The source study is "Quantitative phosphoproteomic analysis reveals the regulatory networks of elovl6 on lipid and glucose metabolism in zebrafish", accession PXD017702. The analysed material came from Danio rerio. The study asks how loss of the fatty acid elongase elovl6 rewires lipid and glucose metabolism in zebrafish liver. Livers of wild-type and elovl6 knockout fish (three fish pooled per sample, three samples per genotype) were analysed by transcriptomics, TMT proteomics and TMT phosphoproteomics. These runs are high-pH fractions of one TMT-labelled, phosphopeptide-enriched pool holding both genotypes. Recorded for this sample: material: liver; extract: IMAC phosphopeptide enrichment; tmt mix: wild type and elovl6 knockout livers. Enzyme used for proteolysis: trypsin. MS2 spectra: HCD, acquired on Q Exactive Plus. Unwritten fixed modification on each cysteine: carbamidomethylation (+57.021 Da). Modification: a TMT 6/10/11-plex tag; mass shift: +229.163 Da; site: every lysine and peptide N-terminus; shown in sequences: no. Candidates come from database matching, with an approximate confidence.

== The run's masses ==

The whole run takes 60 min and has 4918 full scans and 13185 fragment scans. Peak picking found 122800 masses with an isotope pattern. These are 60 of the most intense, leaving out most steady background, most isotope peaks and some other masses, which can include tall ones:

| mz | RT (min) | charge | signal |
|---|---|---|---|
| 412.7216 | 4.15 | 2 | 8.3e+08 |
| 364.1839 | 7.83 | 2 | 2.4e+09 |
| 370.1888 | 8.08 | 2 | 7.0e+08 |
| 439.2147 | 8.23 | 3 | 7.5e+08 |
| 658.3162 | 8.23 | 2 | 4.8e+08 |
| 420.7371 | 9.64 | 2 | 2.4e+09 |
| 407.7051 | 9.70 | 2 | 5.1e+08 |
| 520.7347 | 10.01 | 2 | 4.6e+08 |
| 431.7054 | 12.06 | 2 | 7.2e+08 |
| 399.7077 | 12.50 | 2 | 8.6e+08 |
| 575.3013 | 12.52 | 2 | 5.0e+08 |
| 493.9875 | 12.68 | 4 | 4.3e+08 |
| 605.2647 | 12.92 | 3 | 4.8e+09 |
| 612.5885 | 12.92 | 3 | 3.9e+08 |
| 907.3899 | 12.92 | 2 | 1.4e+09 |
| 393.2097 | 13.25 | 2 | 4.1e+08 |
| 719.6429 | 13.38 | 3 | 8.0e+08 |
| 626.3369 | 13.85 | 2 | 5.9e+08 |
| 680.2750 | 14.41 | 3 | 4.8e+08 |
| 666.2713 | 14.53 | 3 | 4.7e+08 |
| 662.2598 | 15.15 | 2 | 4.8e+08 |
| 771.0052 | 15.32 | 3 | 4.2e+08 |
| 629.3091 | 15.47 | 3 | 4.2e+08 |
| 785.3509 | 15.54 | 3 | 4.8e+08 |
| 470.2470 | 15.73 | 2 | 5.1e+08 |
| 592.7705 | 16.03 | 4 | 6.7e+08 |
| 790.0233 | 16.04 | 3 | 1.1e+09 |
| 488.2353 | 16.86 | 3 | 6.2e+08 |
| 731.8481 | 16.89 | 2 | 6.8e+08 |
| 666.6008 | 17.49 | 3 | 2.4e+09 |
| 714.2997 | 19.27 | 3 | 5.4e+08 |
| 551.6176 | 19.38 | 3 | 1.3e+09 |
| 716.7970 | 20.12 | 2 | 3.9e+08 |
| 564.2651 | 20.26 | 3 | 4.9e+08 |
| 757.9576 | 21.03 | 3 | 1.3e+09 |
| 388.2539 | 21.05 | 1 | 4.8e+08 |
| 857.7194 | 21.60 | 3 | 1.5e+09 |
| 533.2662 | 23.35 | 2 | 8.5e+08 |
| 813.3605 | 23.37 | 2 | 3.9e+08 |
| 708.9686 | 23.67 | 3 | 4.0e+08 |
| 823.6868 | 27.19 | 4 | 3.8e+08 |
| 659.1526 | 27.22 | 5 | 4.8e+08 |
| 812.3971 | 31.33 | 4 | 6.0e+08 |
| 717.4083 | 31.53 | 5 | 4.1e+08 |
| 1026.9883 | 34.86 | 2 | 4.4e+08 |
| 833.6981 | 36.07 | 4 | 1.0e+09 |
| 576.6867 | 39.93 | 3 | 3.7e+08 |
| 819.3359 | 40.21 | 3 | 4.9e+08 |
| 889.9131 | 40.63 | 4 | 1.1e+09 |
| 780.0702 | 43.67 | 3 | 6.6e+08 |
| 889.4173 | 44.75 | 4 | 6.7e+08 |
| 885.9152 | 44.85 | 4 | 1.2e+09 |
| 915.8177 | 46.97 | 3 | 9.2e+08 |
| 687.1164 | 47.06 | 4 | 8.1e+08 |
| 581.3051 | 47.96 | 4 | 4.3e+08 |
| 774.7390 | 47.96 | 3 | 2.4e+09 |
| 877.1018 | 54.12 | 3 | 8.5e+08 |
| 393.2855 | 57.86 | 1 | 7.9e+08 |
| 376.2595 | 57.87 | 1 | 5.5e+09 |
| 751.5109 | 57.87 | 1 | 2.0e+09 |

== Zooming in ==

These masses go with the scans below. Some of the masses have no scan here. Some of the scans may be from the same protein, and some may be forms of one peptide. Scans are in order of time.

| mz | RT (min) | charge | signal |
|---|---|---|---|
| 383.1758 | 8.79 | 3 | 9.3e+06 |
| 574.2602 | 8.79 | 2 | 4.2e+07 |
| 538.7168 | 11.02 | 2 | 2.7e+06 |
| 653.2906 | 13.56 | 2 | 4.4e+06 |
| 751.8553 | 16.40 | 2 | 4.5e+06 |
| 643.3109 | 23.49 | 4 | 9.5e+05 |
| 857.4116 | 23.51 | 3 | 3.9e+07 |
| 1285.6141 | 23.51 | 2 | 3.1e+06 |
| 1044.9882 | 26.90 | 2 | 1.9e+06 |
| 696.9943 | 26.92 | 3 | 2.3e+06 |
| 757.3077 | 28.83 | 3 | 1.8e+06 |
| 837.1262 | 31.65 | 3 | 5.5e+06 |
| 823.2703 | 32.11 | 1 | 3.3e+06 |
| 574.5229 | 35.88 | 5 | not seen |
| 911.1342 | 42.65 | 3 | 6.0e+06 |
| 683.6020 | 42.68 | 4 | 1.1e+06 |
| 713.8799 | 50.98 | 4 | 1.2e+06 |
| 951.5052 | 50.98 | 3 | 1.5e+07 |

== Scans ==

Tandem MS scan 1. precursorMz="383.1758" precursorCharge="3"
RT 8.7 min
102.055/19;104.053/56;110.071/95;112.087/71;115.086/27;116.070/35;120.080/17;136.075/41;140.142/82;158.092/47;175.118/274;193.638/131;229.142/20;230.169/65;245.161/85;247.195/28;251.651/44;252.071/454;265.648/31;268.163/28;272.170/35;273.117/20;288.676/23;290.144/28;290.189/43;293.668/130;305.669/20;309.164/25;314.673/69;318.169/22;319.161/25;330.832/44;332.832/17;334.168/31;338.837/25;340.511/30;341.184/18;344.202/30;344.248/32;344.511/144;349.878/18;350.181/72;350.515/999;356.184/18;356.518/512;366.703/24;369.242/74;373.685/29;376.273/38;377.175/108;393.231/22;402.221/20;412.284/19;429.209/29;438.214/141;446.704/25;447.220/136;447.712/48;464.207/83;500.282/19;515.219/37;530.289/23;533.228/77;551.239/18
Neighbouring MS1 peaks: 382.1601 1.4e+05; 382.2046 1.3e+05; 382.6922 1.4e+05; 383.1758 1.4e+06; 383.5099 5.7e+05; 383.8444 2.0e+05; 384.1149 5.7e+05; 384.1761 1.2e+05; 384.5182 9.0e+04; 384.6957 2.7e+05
Ranking:
* RMS(ph)SSDR	0.98
Peak labels:
102.055/19 "none";104.053/56 "immonium M";110.071/95 "none";112.087/71 "immonium R-NH3";115.086/27 "none";116.070/35 "none";120.080/17 "none";136.075/41 "none";140.142/82 "none";158.092/47 "y1-NH3";175.118/274 "y1";193.638/131 "b1++";229.142/20 "none";230.169/65 "whole tag";245.161/85 "none";247.195/28 "none";251.651/44 "none";252.071/454 "none";265.648/31 "none";268.163/28 "none";272.170/35 "none";273.117/20 "y2-NH3";288.676/23 "none";290.144/28 "y2";290.189/43 "none";293.668/130 "b3-H3PO4++";305.669/20 "none";309.164/25 "none";314.673/69 "none";318.169/22 "none";319.161/25 "none";330.832/44 "none";332.832/17 "none";334.168/31 "none";338.837/25 "none";340.511/30 "none";341.184/18 "none";344.202/30 "none";344.248/32 "none";344.511/144 "none";349.878/18 "none";350.181/72 "none";350.515/999 "precursor-H3PO4+++";356.184/18 "none";356.518/512 "none";366.703/24 "none";369.242/74 "none";373.685/29 "none";376.273/38 "none";377.175/108 "y3";393.231/22 "none";402.221/20 "none";412.284/19 "none";429.209/29 "none";438.214/141 "b6-H3PO4++";446.704/25 "none";447.220/136 "none";447.712/48 "none";464.207/83 "y4";500.282/19 "b2-NH3";515.219/37 "none";530.289/23 "none";533.228/77 "y5-H3PO4";551.239/18 "none"

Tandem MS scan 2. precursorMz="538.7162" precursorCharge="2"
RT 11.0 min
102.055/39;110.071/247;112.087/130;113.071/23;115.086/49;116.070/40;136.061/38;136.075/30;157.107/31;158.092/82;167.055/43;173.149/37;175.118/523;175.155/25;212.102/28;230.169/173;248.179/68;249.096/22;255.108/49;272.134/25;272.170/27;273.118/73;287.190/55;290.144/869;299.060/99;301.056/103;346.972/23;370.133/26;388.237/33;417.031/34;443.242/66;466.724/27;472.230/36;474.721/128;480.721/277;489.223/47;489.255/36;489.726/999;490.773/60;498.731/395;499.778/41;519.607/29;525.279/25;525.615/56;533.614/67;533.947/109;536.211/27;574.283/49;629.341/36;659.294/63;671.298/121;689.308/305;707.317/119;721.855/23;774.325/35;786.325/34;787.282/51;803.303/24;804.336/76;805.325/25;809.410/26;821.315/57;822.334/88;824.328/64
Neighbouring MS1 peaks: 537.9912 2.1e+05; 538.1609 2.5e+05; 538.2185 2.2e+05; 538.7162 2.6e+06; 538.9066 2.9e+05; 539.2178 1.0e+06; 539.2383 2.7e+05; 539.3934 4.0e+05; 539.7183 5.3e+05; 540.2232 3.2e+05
Ranking:
* GSS(ph)MDDR	0.55
* GS(ph)SMDDR	0.30
Peak labels (best match):
102.055/39 "none";110.071/247 "none";112.087/130 "immonium R-NH3";113.071/23 "none";115.086/49 "none";116.070/40 "none";136.061/38 "none";136.075/30 "none";157.107/31 "y1-H2O";158.092/82 "y1-NH3";167.055/43 "none";173.149/37 "none";175.118/523 "y1";175.155/25 "none";212.102/28 "none";230.169/173 "whole tag";248.179/68 "none";249.096/22 "none";255.108/49 "none";272.134/25 "y2-H2O";272.170/27 "none";273.118/73 "y2-NH3";287.190/55 "b1";290.144/869 "y2";299.060/99 "none";301.056/103 "none";346.972/23 "none";370.133/26 "none";388.237/33 "none";417.031/34 "none";443.242/66 "b3-H3PO4";466.724/27 "none";472.230/36 "none";474.721/128 "none";480.721/277 "none";489.223/47 "none";489.255/36 "none";489.726/999 "precursor-H3PO4++";490.773/60 "none";498.731/395 "none";499.778/41 "none";519.607/29 "none";525.279/25 "none";525.615/56 "none";533.614/67 "none";533.947/109 "none";536.211/27 "y4";574.283/49 "b4-H3PO4";629.341/36 "none";659.294/63 "none";671.298/121 "none";689.308/305 "b5-H3PO4";707.317/119 "none";721.855/23 "none";774.325/35 "none";786.325/34 "none";787.282/51 "b5";803.303/24 "none";804.336/76 "b6-H3PO4";805.325/25 "none";809.410/26 "none";821.315/57 "none";822.334/88 "none";824.328/64 "none"

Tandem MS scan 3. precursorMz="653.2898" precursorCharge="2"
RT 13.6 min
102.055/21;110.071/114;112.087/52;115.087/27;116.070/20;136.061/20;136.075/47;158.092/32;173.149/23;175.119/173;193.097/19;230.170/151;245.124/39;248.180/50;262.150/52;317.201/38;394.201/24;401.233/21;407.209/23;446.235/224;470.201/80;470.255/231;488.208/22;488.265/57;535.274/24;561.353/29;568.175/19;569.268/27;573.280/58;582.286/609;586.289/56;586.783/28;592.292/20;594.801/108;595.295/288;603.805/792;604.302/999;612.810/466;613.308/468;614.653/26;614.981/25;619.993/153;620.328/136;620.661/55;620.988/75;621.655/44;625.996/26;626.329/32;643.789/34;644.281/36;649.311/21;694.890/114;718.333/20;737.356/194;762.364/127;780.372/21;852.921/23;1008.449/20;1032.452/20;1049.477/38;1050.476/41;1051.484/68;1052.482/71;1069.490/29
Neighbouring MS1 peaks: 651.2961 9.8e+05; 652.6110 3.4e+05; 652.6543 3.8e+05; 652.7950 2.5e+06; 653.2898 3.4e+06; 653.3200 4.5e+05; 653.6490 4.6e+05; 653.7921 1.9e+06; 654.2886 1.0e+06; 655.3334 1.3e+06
Ranking:
* SSMGTS(ph)PSSR	0.85
* SSMGT(ph)SPSSR	0.10
Peak labels (best match):
102.055/21 "none";110.071/114 "none";112.087/52 "immonium R-NH3";115.087/27 "none";116.070/20 "none";136.061/20 "none";136.075/47 "none";158.092/32 "y1-NH3";173.149/23 "none";175.119/173 "y1";193.097/19 "none";230.170/151 "whole tag";245.124/39 "y2-NH3";248.180/50 "none";262.150/52 "y2";317.201/38 "b1";394.201/24 "none";401.233/21 "none";407.209/23 "none";446.235/224 "y4";470.201/80 "none";470.255/231 "none";488.208/22 "none";488.265/57 "none";535.274/24 "b3";561.353/29 "none";568.175/19 "none";569.268/27 "none";573.280/58 "none";582.286/609 "none";586.289/56 "none";586.783/28 "none";592.292/20 "b4";594.801/108 "none";595.295/288 "none";603.805/792 "none";604.302/999 "precursor-H3PO4++";612.810/466 "none";613.308/468 "none";614.653/26 "none";614.981/25 "none";619.993/153 "none";620.328/136 "none";620.661/55 "none";620.988/75 "none";621.655/44 "none";625.996/26 "none";626.329/32 "none";643.789/34 "none";644.281/36 "precursor-H2O++";649.311/21 "none";694.890/114 "none";718.333/20 "none";737.356/194 "none";762.364/127 "b6-H3PO4";780.372/21 "none";852.921/23 "none";1008.449/20 "none";1032.452/20 "none";1049.477/38 "none";1050.476/41 "none";1051.484/68 "none";1052.482/71 "none";1069.490/29 "none"

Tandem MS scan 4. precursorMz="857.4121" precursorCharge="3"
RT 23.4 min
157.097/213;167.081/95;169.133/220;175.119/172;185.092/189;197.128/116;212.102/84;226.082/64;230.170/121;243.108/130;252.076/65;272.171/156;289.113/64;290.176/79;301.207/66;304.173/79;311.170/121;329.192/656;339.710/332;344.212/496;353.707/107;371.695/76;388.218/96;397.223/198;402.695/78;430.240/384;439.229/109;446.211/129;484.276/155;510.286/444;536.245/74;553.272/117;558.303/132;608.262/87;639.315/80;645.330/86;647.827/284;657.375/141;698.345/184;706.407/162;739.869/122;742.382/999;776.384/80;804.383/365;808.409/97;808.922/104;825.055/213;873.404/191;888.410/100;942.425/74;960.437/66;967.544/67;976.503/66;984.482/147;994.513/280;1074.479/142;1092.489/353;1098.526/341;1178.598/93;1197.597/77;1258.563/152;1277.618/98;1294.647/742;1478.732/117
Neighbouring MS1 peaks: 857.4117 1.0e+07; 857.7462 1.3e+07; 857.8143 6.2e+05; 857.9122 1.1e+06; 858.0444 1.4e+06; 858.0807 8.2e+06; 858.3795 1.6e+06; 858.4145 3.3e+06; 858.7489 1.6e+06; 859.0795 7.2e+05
Ranking:
* NPS(ph)PVSSNPSPVNQNPSQTPGR	0.99
Peak labels:
157.097/213 "PS-CO internal";167.081/95 "PS-H2O internal";169.133/220 "PV-CO internal";175.119/172 "y1";185.092/189 "PS internal";197.128/116 "PV internal";212.102/84 "NP internal";226.082/64 "none";230.170/121 "whole tag";243.108/130 "NQ internal";252.076/65 "none";272.171/156 "none";289.113/64 "SSN internal";290.176/79 "none";301.207/66 "none";304.173/79 "none";311.170/121 "PVN internal";329.192/656 "y3";339.710/332 "none";344.212/496 "b1";353.707/107 "none";371.695/76 "y7++";388.218/96 "none";397.223/198 "none";402.695/78 "none";430.240/384 "y4";439.229/109 "PVNQ internal";446.211/129 "none";484.276/155 "none";510.286/444 "b3-H3PO4";536.245/74 "none";553.272/117 "PVNQN internal";558.303/132 "y5";608.262/87 "b3";639.315/80 "y12-NH3++";645.330/86 "y6";647.827/284 "y12++";657.375/141 "none";698.345/184 "none";706.407/162 "b5-H3PO4";739.869/122 "y14++";742.382/999 "y7";776.384/80 "a5";804.383/365 "b5";808.409/97 "none";808.922/104 "none";825.055/213 "none";873.404/191 "b6-H2O";888.410/100 "none";942.425/74 "none";960.437/66 "b7-H2O";967.544/67 "none";976.503/66 "none";984.482/147 "y9";994.513/280 "b8-H3PO4";1074.479/142 "b8-H2O";1092.489/353 "b8";1098.526/341 "y10";1178.598/93 "b10-H3PO4";1197.597/77 "y11";1258.563/152 "b10-H2O";1277.618/98 "y12-NH3";1294.647/742 "y12";1478.732/117 "y14"

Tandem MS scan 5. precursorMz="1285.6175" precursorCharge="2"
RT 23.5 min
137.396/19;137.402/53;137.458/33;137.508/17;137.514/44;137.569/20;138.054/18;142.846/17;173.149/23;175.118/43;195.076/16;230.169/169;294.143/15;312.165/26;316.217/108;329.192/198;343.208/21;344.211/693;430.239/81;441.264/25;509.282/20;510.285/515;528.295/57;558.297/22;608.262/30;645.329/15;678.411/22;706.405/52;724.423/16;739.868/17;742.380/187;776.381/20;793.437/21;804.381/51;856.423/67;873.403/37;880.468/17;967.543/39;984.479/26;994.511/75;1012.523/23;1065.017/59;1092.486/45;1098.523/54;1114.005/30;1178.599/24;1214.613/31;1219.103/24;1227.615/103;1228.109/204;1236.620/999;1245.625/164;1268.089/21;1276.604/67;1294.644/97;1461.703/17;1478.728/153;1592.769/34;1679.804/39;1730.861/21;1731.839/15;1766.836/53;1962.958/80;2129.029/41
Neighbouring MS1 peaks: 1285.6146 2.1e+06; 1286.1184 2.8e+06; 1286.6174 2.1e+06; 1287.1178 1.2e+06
The same neutral mass as scan 4, at another charge and at about the same time. Shared peaks include scan 4's y5, y6, y7, y9, y10, y12, y14 and y14++.
Ranking:
* NPS(ph)PVSSNPSPVNQNPSQTPGR	0.99
Peak labels:
137.396/19 "none";137.402/53 "none";137.458/33 "none";137.508/17 "none";137.514/44 "none";137.569/20 "none";138.054/18 "none";142.846/17 "none";173.149/23 "none";175.118/43 "y1";195.076/16 "none";230.169/169 "whole tag";294.143/15 "none";312.165/26 "y3-NH3";316.217/108 "a1";329.192/198 "y3";343.208/21 "none";344.211/693 "b1";430.239/81 "y4";441.264/25 "b2";509.282/20 "none";510.285/515 "b3-H3PO4";528.295/57 "none";558.297/22 "y5";608.262/30 "b3";645.329/15 "y6";678.411/22 "none";706.405/52 "b5-H3PO4";724.423/16 "none";739.868/17 "y14++";742.380/187 "y7";776.381/20 "none";793.437/21 "b6-H3PO4";804.381/51 "b5";856.423/67 "y8";873.403/37 "b6-H2O";880.468/17 "b7-H3PO4";967.543/39 "none";984.479/26 "y9";994.511/75 "b8-H3PO4";1012.523/23 "none";1065.017/59 "y21-H3PO4++";1092.486/45 "b8";1098.523/54 "y10";1114.005/30 "y21++";1178.599/24 "b10-H3PO4";1214.613/31 "none";1219.103/24 "none";1227.615/103 "none";1228.109/204 "none";1236.620/999 "precursor-H3PO4++";1245.625/164 "none";1268.089/21 "none";1276.604/67 "precursor-H2O++";1294.644/97 "y12";1461.703/17 "y14-NH3";1478.728/153 "y14";1592.769/34 "y15";1679.804/39 "y16";1730.861/21 "b15-H3PO4";1731.839/15 "none";1766.836/53 "y17";1962.958/80 "y19";2129.029/41 "y21-H3PO4"

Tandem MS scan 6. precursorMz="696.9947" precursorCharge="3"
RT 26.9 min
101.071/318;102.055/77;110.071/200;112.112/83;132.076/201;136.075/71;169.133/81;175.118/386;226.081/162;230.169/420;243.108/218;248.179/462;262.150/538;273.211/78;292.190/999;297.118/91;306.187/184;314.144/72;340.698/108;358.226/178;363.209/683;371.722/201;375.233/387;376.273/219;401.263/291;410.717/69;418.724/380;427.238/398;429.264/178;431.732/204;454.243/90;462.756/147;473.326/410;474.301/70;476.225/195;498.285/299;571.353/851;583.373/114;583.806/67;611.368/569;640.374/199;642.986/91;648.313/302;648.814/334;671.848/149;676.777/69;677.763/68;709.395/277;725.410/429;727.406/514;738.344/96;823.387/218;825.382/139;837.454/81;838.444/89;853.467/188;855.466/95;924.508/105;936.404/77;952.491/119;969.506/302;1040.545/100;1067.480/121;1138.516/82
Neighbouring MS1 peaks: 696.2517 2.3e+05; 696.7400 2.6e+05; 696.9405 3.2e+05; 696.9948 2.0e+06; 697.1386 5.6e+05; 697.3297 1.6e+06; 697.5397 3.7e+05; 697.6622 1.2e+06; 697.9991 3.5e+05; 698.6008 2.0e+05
Ranking:
* QAS(ph)LNQANQSS(ph)PVLSR	0.98
Peak labels:
101.071/318 "immonium Q";102.055/77 "none";110.071/200 "none";112.112/83 "none";132.076/201 "none";136.075/71 "none";169.133/81 "none";175.118/386 "y1";226.081/162 "none";230.169/420 "whole tag";243.108/218 "NQ internal";248.179/462 "none";262.150/538 "y2";273.211/78 "none";292.190/999 "none";297.118/91 "none";306.187/184 "none";314.144/72 "NQA internal";340.698/108 "none";358.226/178 "b1";363.209/683 "none";371.722/201 "none";375.233/387 "y3";376.273/219 "none";401.263/291 "none";410.717/69 "none";418.724/380 "none";427.238/398 "none";429.264/178 "b2";431.732/204 "none";454.243/90 "none";462.756/147 "none";473.326/410 "none";474.301/70 "y4";476.225/195 "none";498.285/299 "b3-H3PO4";571.353/851 "y5";583.373/114 "none";583.806/67 "none";611.368/569 "b4-H3PO4";640.374/199 "y6-H3PO4";642.986/91 "none";648.313/302 "none";648.814/334 "none";671.848/149 "none";676.777/69 "none";677.763/68 "none";709.395/277 "none";725.410/429 "b5-H3PO4";727.406/514 "y7-H3PO4";738.344/96 "y6";823.387/218 "b5";825.382/139 "y7";837.454/81 "none";838.444/89 "none";853.467/188 "b6-H3PO4";855.466/95 "y8-H3PO4";924.508/105 "b7-H3PO4";936.404/77 "none";952.491/119 "none";969.506/302 "y9-H3PO4";1040.545/100 "y10-H3PO4";1067.480/121 "y9";1138.516/82 "y10"

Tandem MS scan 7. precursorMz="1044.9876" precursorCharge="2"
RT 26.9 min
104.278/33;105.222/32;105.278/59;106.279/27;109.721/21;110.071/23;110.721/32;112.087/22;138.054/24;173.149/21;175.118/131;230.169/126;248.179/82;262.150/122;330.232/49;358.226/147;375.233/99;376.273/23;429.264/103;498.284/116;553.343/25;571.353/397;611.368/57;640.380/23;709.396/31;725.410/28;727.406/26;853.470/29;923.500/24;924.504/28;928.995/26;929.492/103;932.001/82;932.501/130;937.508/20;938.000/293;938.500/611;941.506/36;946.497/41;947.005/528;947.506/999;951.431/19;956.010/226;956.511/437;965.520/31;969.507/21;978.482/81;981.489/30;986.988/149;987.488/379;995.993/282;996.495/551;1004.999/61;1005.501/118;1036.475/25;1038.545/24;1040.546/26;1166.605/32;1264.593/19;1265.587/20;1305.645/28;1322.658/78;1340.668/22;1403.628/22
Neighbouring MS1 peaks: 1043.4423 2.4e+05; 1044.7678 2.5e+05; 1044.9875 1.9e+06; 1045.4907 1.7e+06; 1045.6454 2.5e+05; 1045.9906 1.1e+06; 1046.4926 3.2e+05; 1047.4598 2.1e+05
The same neutral mass as scan 6, in a different charge state and at about the same time. Shared peaks include scan 6's b1, b2, y1, y2, y3 and y5.
Ranking:
* QAS(ph)LNQANQSS(ph)PVLSR	0.95
Peak labels:
104.278/33 "none";105.222/32 "none";105.278/59 "none";106.279/27 "none";109.721/21 "none";110.071/23 "none";110.721/32 "none";112.087/22 "immonium R-NH3";138.054/24 "none";173.149/21 "none";175.118/131 "y1";230.169/126 "whole tag";248.179/82 "none";262.150/122 "y2";330.232/49 "a1";358.226/147 "b1";375.233/99 "y3";376.273/23 "none";429.264/103 "b2";498.284/116 "b3-H3PO4";553.343/25 "y5-H2O";571.353/397 "y5";611.368/57 "b4-H3PO4";640.380/23 "y6-H3PO4";709.396/31 "none";725.410/28 "b5-H3PO4";727.406/26 "y7-H3PO4";853.470/29 "b6-H3PO4";923.500/24 "none";924.504/28 "b7-H3PO4";928.995/26 "none";929.492/103 "none";932.001/82 "none";932.501/130 "none";937.508/20 "none";938.000/293 "none";938.500/611 "none";941.506/36 "none";946.497/41 "none";947.005/528 "none";947.506/999 "none";951.431/19 "none";956.010/226 "none";956.511/437 "none";965.520/31 "none";969.507/21 "y9-H3PO4";978.482/81 "none";981.489/30 "none";986.988/149 "none";987.488/379 "none";995.993/282 "precursor-H3PO4++";996.495/551 "precursor-H3PO4++ M+1";1004.999/61 "none";1005.501/118 "none";1036.475/25 "precursor-NH3++";1038.545/24 "b8-H3PO4";1040.546/26 "y10-H3PO4";1166.605/32 "b9-H3PO4";1264.593/19 "b9";1265.587/20 "b9 M+1";1305.645/28 "none";1322.658/78 "none";1340.668/22 "none";1403.628/22 "none"

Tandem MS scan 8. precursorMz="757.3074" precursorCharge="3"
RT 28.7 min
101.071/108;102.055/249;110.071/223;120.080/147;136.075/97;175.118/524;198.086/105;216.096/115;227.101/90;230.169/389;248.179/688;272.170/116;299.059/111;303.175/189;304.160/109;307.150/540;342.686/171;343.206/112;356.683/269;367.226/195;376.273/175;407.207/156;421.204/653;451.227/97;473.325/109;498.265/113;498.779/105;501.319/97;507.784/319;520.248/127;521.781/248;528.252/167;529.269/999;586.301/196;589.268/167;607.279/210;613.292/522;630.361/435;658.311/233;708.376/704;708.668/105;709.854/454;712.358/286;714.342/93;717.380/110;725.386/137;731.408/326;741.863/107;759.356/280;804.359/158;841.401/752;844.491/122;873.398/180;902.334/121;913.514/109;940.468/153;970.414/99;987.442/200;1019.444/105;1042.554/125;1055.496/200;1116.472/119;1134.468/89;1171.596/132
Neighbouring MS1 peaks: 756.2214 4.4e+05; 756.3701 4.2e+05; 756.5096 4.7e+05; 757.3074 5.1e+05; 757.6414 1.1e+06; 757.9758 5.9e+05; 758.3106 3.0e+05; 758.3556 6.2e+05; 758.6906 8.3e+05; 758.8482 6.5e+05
Ranking:
* HMDVEVDSQS(ph)QSS(ph)FER	0.80
* HMDVEVDS(ph)QSQSS(ph)FER	0.10
* HMDVEVDSQS(ph)QS(ph)SFER	0.05
* HMDVEVDSQSQS(ph)S(ph)FER	0.05
Peak labels (best match):
101.071/108 "immonium Q";102.055/249 "immonium E";110.071/223 "immonium H";120.080/147 "immonium F";136.075/97 "none";175.118/524 "y1";198.086/105 "none";216.096/115 "none";227.101/90 "none";230.169/389 "whole tag";248.179/688 "none";272.170/116 "none";299.059/111 "none";303.175/189 "none";304.160/109 "y2";307.150/540 "b3++";342.686/171 "none";343.206/112 "none";356.683/269 "b4++";367.226/195 "b1";376.273/175 "none";407.207/156 "none";421.204/653 "b5++";451.227/97 "y3";473.325/109 "none";498.265/113 "b2";498.779/105 "none";501.319/97 "none";507.784/319 "none";520.248/127 "y4-H3PO4";521.781/248 "none";528.252/167 "b7++";529.269/999 "none";586.301/196 "none";589.268/167 "none";607.279/210 "y5-H3PO4";613.292/522 "b3";630.361/435 "none";658.311/233 "none";708.376/704 "none";708.668/105 "none";709.854/454 "none";712.358/286 "b4";714.342/93 "none";717.380/110 "none";725.386/137 "none";731.408/326 "none";741.863/107 "none";759.356/280 "none";804.359/158 "none";841.401/752 "b5";844.491/122 "none";873.398/180 "none";902.334/121 "y7-H3PO4";913.514/109 "none";940.468/153 "b6";970.414/99 "none";987.442/200 "none";1019.444/105 "none";1042.554/125 "none";1055.496/200 "b7";1116.472/119 "none";1134.468/89 "none";1171.596/132 "none"

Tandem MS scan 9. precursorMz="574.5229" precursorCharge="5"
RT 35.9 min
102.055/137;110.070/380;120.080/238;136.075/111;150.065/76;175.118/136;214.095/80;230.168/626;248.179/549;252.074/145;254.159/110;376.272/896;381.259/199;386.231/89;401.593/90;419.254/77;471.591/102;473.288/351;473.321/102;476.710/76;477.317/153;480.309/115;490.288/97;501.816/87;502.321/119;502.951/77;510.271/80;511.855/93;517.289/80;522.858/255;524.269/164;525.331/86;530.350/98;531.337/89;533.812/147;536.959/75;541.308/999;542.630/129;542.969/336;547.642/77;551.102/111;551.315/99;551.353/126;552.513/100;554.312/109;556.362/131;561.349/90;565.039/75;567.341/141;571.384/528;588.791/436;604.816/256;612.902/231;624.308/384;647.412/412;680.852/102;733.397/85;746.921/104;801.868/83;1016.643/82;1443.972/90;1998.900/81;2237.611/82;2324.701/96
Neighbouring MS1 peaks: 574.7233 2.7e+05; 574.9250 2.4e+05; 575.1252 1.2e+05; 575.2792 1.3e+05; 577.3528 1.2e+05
Ranking:
* LHSPPDGNEALVST(ph)PPKLTK	0.95
* LHSPPDGNEALVS(ph)TPPKLTK	0.05
Peak labels (best match):
102.055/137 "immonium E";110.070/380 "immonium H";120.080/238 "none";136.075/111 "none";150.065/76 "none";175.118/136 "none";214.095/80 "none";230.168/626 "whole tag";248.179/549 "none";252.074/145 "none";254.159/110 "none";376.272/896 "y1";381.259/199 "y6+++";386.231/89 "none";401.593/90 "none";419.254/77 "none";471.591/102 "none";473.288/351 "none";473.321/102 "none";476.710/76 "none";477.317/153 "y2";480.309/115 "b2";490.288/97 "none";501.816/87 "none";502.321/119 "none";502.951/77 "none";510.271/80 "none";511.855/93 "none";517.289/80 "none";522.858/255 "y5++";524.269/164 "b8++";525.331/86 "none";530.350/98 "none";531.337/89 "none";533.812/147 "none";536.959/75 "none";541.308/999 "none";542.630/129 "none";542.969/336 "none";547.642/77 "none";551.102/111 "none";551.315/99 "none";551.353/126 "none";552.513/100 "none";554.312/109 "none";556.362/131 "none";561.349/90 "none";565.039/75 "none";567.341/141 "b3";571.384/528 "y6++";588.791/436 "b9++";604.816/256 "none";612.902/231 "y7-H3PO4++";624.308/384 "b10++";647.412/412 "none";680.852/102 "b11++";733.397/85 "none";746.921/104 "none";801.868/83 "none";1016.643/82 "none";1443.972/90 "none";1998.900/81 "none";2237.611/82 "none";2324.701/96 "none"

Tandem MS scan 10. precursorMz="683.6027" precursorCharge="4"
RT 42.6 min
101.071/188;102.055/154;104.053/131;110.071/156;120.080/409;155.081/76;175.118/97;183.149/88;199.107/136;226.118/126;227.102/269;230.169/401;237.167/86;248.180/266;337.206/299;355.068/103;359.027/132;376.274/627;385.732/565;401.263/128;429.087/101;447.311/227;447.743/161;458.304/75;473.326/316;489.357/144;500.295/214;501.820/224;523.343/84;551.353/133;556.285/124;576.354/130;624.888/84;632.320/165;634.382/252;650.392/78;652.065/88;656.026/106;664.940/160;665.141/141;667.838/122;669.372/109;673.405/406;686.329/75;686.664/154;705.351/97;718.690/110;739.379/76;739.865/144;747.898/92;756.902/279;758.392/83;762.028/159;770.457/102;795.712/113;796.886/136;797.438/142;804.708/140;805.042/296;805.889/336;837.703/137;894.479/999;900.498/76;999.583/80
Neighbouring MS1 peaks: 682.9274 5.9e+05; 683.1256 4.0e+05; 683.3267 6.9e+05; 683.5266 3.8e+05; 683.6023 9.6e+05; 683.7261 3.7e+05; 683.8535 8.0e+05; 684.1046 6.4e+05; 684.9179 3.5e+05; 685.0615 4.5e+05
Ranking:
* VKDES(ph)PSAGSNVQPGALFFSR	0.85
Peak labels:
101.071/188 "immonium Q";102.055/154 "immonium E";104.053/131 "none";110.071/156 "none";120.080/409 "immonium F";155.081/76 "none";175.118/97 "y1";183.149/88 "none";199.107/136 "none";226.118/126 "PGA internal";227.102/269 "none";230.169/401 "whole tag";237.167/86 "none";248.180/266 "none";337.206/299 "none";355.068/103 "none";359.027/132 "none";376.274/627 "none";385.732/565 "none";401.263/128 "b3++";429.087/101 "none";447.311/227 "none";447.743/161 "y8++";458.304/75 "none";473.326/316 "none";489.357/144 "none";500.295/214 "b5-H3PO4++";501.820/224 "none";523.343/84 "none";551.353/133 "none";556.285/124 "y4";576.354/130 "none";624.888/84 "none";632.320/165 "b7-H2O++";634.382/252 "none";650.392/78 "none";652.065/88 "none";656.026/106 "none";664.940/160 "none";665.141/141 "none";667.838/122 "b8-H2O++";669.372/109 "y5";673.405/406 "none";686.329/75 "none";686.664/154 "none";705.351/97 "b9++";718.690/110 "none";739.379/76 "none";739.865/144 "b10-H2O++";747.898/92 "none";756.902/279 "b11-H3PO4++";758.392/83 "none";762.028/159 "none";770.457/102 "none";795.712/113 "none";796.886/136 "b11-H2O++";797.438/142 "none";804.708/140 "none";805.042/296 "none";805.889/336 "b11++";837.703/137 "none";894.479/999 "y8";900.498/76 "none";999.583/80 "b5-H3PO4"

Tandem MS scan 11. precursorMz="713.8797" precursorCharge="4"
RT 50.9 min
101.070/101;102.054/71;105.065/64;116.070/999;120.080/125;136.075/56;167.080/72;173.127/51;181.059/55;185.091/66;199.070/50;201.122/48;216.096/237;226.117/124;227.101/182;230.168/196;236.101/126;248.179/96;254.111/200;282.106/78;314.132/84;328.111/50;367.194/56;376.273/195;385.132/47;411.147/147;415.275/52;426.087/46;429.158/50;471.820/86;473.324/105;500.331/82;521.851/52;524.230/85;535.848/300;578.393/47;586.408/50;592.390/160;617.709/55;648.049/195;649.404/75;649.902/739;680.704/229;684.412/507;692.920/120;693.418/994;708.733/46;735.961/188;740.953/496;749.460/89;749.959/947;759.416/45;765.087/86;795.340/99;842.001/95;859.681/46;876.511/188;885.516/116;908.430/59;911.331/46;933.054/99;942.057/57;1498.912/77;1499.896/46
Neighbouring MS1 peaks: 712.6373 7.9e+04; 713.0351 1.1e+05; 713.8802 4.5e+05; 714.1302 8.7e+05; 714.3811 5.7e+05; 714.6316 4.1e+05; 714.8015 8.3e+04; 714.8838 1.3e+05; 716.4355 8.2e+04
Ranking:
* LKEIGALDSLPSSLTS(ph)EEISQP	0.40
* LKEIGALDSLPSS(ph)LTSEEISQP	0.30
* LKEIGALDSLPSSLT(ph)SEEISQP	0.15
* LKEIGALDSLPSSLTSEEIS(ph)QP	0.05
Peak labels (best match):
101.070/101 "immonium Q";102.054/71 "immonium E";105.065/64 "none";116.070/999 "y1";120.080/125 "none";136.075/56 "none";167.080/72 "PS-H2O internal";173.127/51 "SL-CO internal";181.059/55 "none";185.091/66 "PS internal";199.070/50 "none";201.122/48 "SL internal";216.096/237 "SQ internal";226.117/124 "y2-H2O";227.101/182 "y2-NH3";230.168/196 "whole tag";236.101/126 "none";248.179/96 "none";254.111/200 "none";282.106/78 "none";314.132/84 "y3-NH3";328.111/50 "none";367.194/56 "none";376.273/195 "none";385.132/47 "none";411.147/147 "none";415.275/52 "b3++";426.087/46 "S(ph)EE internal";429.158/50 "none";471.820/86 "b4++";473.324/105 "none";500.331/82 "b5++";521.851/52 "none";524.230/85 "none";535.848/300 "b6++";578.393/47 "none";586.408/50 "none";592.390/160 "b7++";617.709/55 "none";648.049/195 "none";649.404/75 "none";649.902/739 "b8++";680.704/229 "none";684.412/507 "b9-H2O++";692.920/120 "none";693.418/994 "b9++";708.733/46 "none";735.961/188 "none";740.953/496 "b10-H2O++";749.460/89 "none";749.959/947 "b10++";759.416/45 "none";765.087/86 "none";795.340/99 "none";842.001/95 "b12++";859.681/46 "none";876.511/188 "b13-H2O++";885.516/116 "b13++";908.430/59 "none";911.331/46 "none";933.054/99 "b14-H2O++";942.057/57 "b14++";1498.912/77 "b10";1499.896/46 "none"

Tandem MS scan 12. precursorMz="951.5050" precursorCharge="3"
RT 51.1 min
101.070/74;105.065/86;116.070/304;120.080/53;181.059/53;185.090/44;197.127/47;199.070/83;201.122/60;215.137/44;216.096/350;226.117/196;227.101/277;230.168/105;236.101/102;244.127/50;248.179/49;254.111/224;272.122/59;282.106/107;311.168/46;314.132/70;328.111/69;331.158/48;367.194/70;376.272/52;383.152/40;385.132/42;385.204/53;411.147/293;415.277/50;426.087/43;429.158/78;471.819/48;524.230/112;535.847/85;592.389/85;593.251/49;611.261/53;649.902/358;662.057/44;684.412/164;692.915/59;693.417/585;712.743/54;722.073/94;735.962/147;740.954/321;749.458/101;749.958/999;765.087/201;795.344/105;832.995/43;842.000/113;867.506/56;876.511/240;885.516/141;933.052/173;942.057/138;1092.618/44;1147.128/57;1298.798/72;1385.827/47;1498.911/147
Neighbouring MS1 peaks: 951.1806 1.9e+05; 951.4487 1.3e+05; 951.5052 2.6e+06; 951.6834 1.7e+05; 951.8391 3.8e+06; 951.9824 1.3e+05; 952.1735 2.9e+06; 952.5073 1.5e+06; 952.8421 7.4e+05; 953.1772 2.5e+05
Ranking:
* LKEIGALDSLPSSLTS(ph)EEISQP	0.35
* LKEIGALDSLPSS(ph)LTSEEISQP	0.25
* LKEIGALDSLPS(ph)SLTSEEISQP	0.20
* LKEIGALDSLPSSLT(ph)SEEISQP	0.15
Peak labels (best match):
101.070/74 "immonium Q";105.065/86 "none";116.070/304 "y1";120.080/53 "none";181.059/53 "none";185.090/44 "PS internal";197.127/47 "LT-H2O internal";199.070/83 "none";201.122/60 "SL internal";215.137/44 "LT internal";216.096/350 "SQ internal";226.117/196 "y2-H2O";227.101/277 "y2-NH3";230.168/105 "whole tag";236.101/102 "none";244.127/50 "y2";248.179/49 "none";254.111/224 "PSS-H2O internal";272.122/59 "PSS internal";282.106/107 "none";311.168/46 "none";314.132/70 "y3-NH3";328.111/69 "none";331.158/48 "y3";367.194/70 "none";376.272/52 "none";383.152/40 "none";385.132/42 "none";385.204/53 "SLPS internal";411.147/293 "none";415.277/50 "b3++";426.087/43 "S(ph)EE internal";429.158/78 "none";471.819/48 "b4++";524.230/112 "none";535.847/85 "b6++";592.389/85 "b7++";593.251/49 "none";611.261/53 "none";649.902/358 "b8++";662.057/44 "none";684.412/164 "b9-H2O++";692.915/59 "none";693.417/585 "b9++";712.743/54 "none";722.073/94 "none";735.962/147 "none";740.954/321 "b10-H2O++";749.458/101 "none";749.958/999 "b10++";765.087/201 "none";795.344/105 "none";832.995/43 "b12-H2O++";842.000/113 "b12++";867.506/56 "none";876.511/240 "b13-H2O++";885.516/141 "b13++";933.052/173 "b14-H2O++";942.057/138 "b14++";1092.618/44 "none";1147.128/57 "none";1298.798/72 "b8";1385.827/47 "b9";1498.911/147 "b10"

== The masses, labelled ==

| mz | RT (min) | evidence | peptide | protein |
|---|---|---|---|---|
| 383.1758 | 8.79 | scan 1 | RMS(ph)SSDR | tns1b |
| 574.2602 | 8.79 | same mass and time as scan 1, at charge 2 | RMS(ph)SSDR | tns1b |
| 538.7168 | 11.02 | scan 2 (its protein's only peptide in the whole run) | GSS(ph)MDDR (site uncertain) | ccdc186 (rests on one peptide) |
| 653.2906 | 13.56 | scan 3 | SSMGTS(ph)PSSR (site uncertain) | xrcc1 |
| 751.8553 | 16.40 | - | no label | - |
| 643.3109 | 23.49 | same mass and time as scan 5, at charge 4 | NPS(ph)PVSSNPSPVNQNPSQTPGR | arfgef2 |
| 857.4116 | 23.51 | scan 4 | NPS(ph)PVSSNPSPVNQNPSQTPGR | arfgef2 |
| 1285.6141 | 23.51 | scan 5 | NPS(ph)PVSSNPSPVNQNPSQTPGR | arfgef2 |
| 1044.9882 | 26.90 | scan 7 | QAS(ph)LNQANQSS(ph)PVLSR | tns1b |
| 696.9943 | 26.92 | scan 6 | QAS(ph)LNQANQSS(ph)PVLSR | tns1b |
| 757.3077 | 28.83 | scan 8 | HMDVEVDSQS(ph)QSS(ph)FER (site uncertain) | arfgef2 |
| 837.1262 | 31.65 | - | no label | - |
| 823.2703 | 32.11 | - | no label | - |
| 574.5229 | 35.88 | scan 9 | LHSPPDGNEALVST(ph)PPKLTK (site uncertain) | xrcc1 |
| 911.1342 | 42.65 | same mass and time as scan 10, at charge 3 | VKDES(ph)PSAGSNVQPGALFFSR | xrcc1 |
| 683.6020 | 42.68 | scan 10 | VKDES(ph)PSAGSNVQPGALFFSR | xrcc1 |
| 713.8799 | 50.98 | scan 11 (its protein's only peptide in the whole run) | LKEIGALDSLPSSLTS(ph)EEISQP (site uncertain) | gal (rests on one peptide) |
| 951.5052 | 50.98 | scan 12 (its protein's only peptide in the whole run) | LKEIGALDSLPSSLTS(ph)EEISQP (site uncertain) | gal (rests on one peptide) |

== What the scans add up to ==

- Scans 1, 6 and 7: 2 peptides of Tensin-1 isoform X1 (tns1b, A0A8M9PT37). These scans cover residues 1360-1375 and 1483-1489 of its 1830 residues.
- Scans 3, 9 and 10: 3 peptides of DNA repair protein XRCC1 (xrcc1, F1QXI2). These scans cover residues 148-167, 173-193 and 275-284 of its 617 residues.
- Scans 4, 5 and 8: 2 peptides of ADP-ribosylation factor guanine nucleotide-exchange factor 2 (brefeldin A-inhibited) (arfgef2, E7FCG1). These scans cover residues 234-255 and 1559-1574 of its 1846 residues.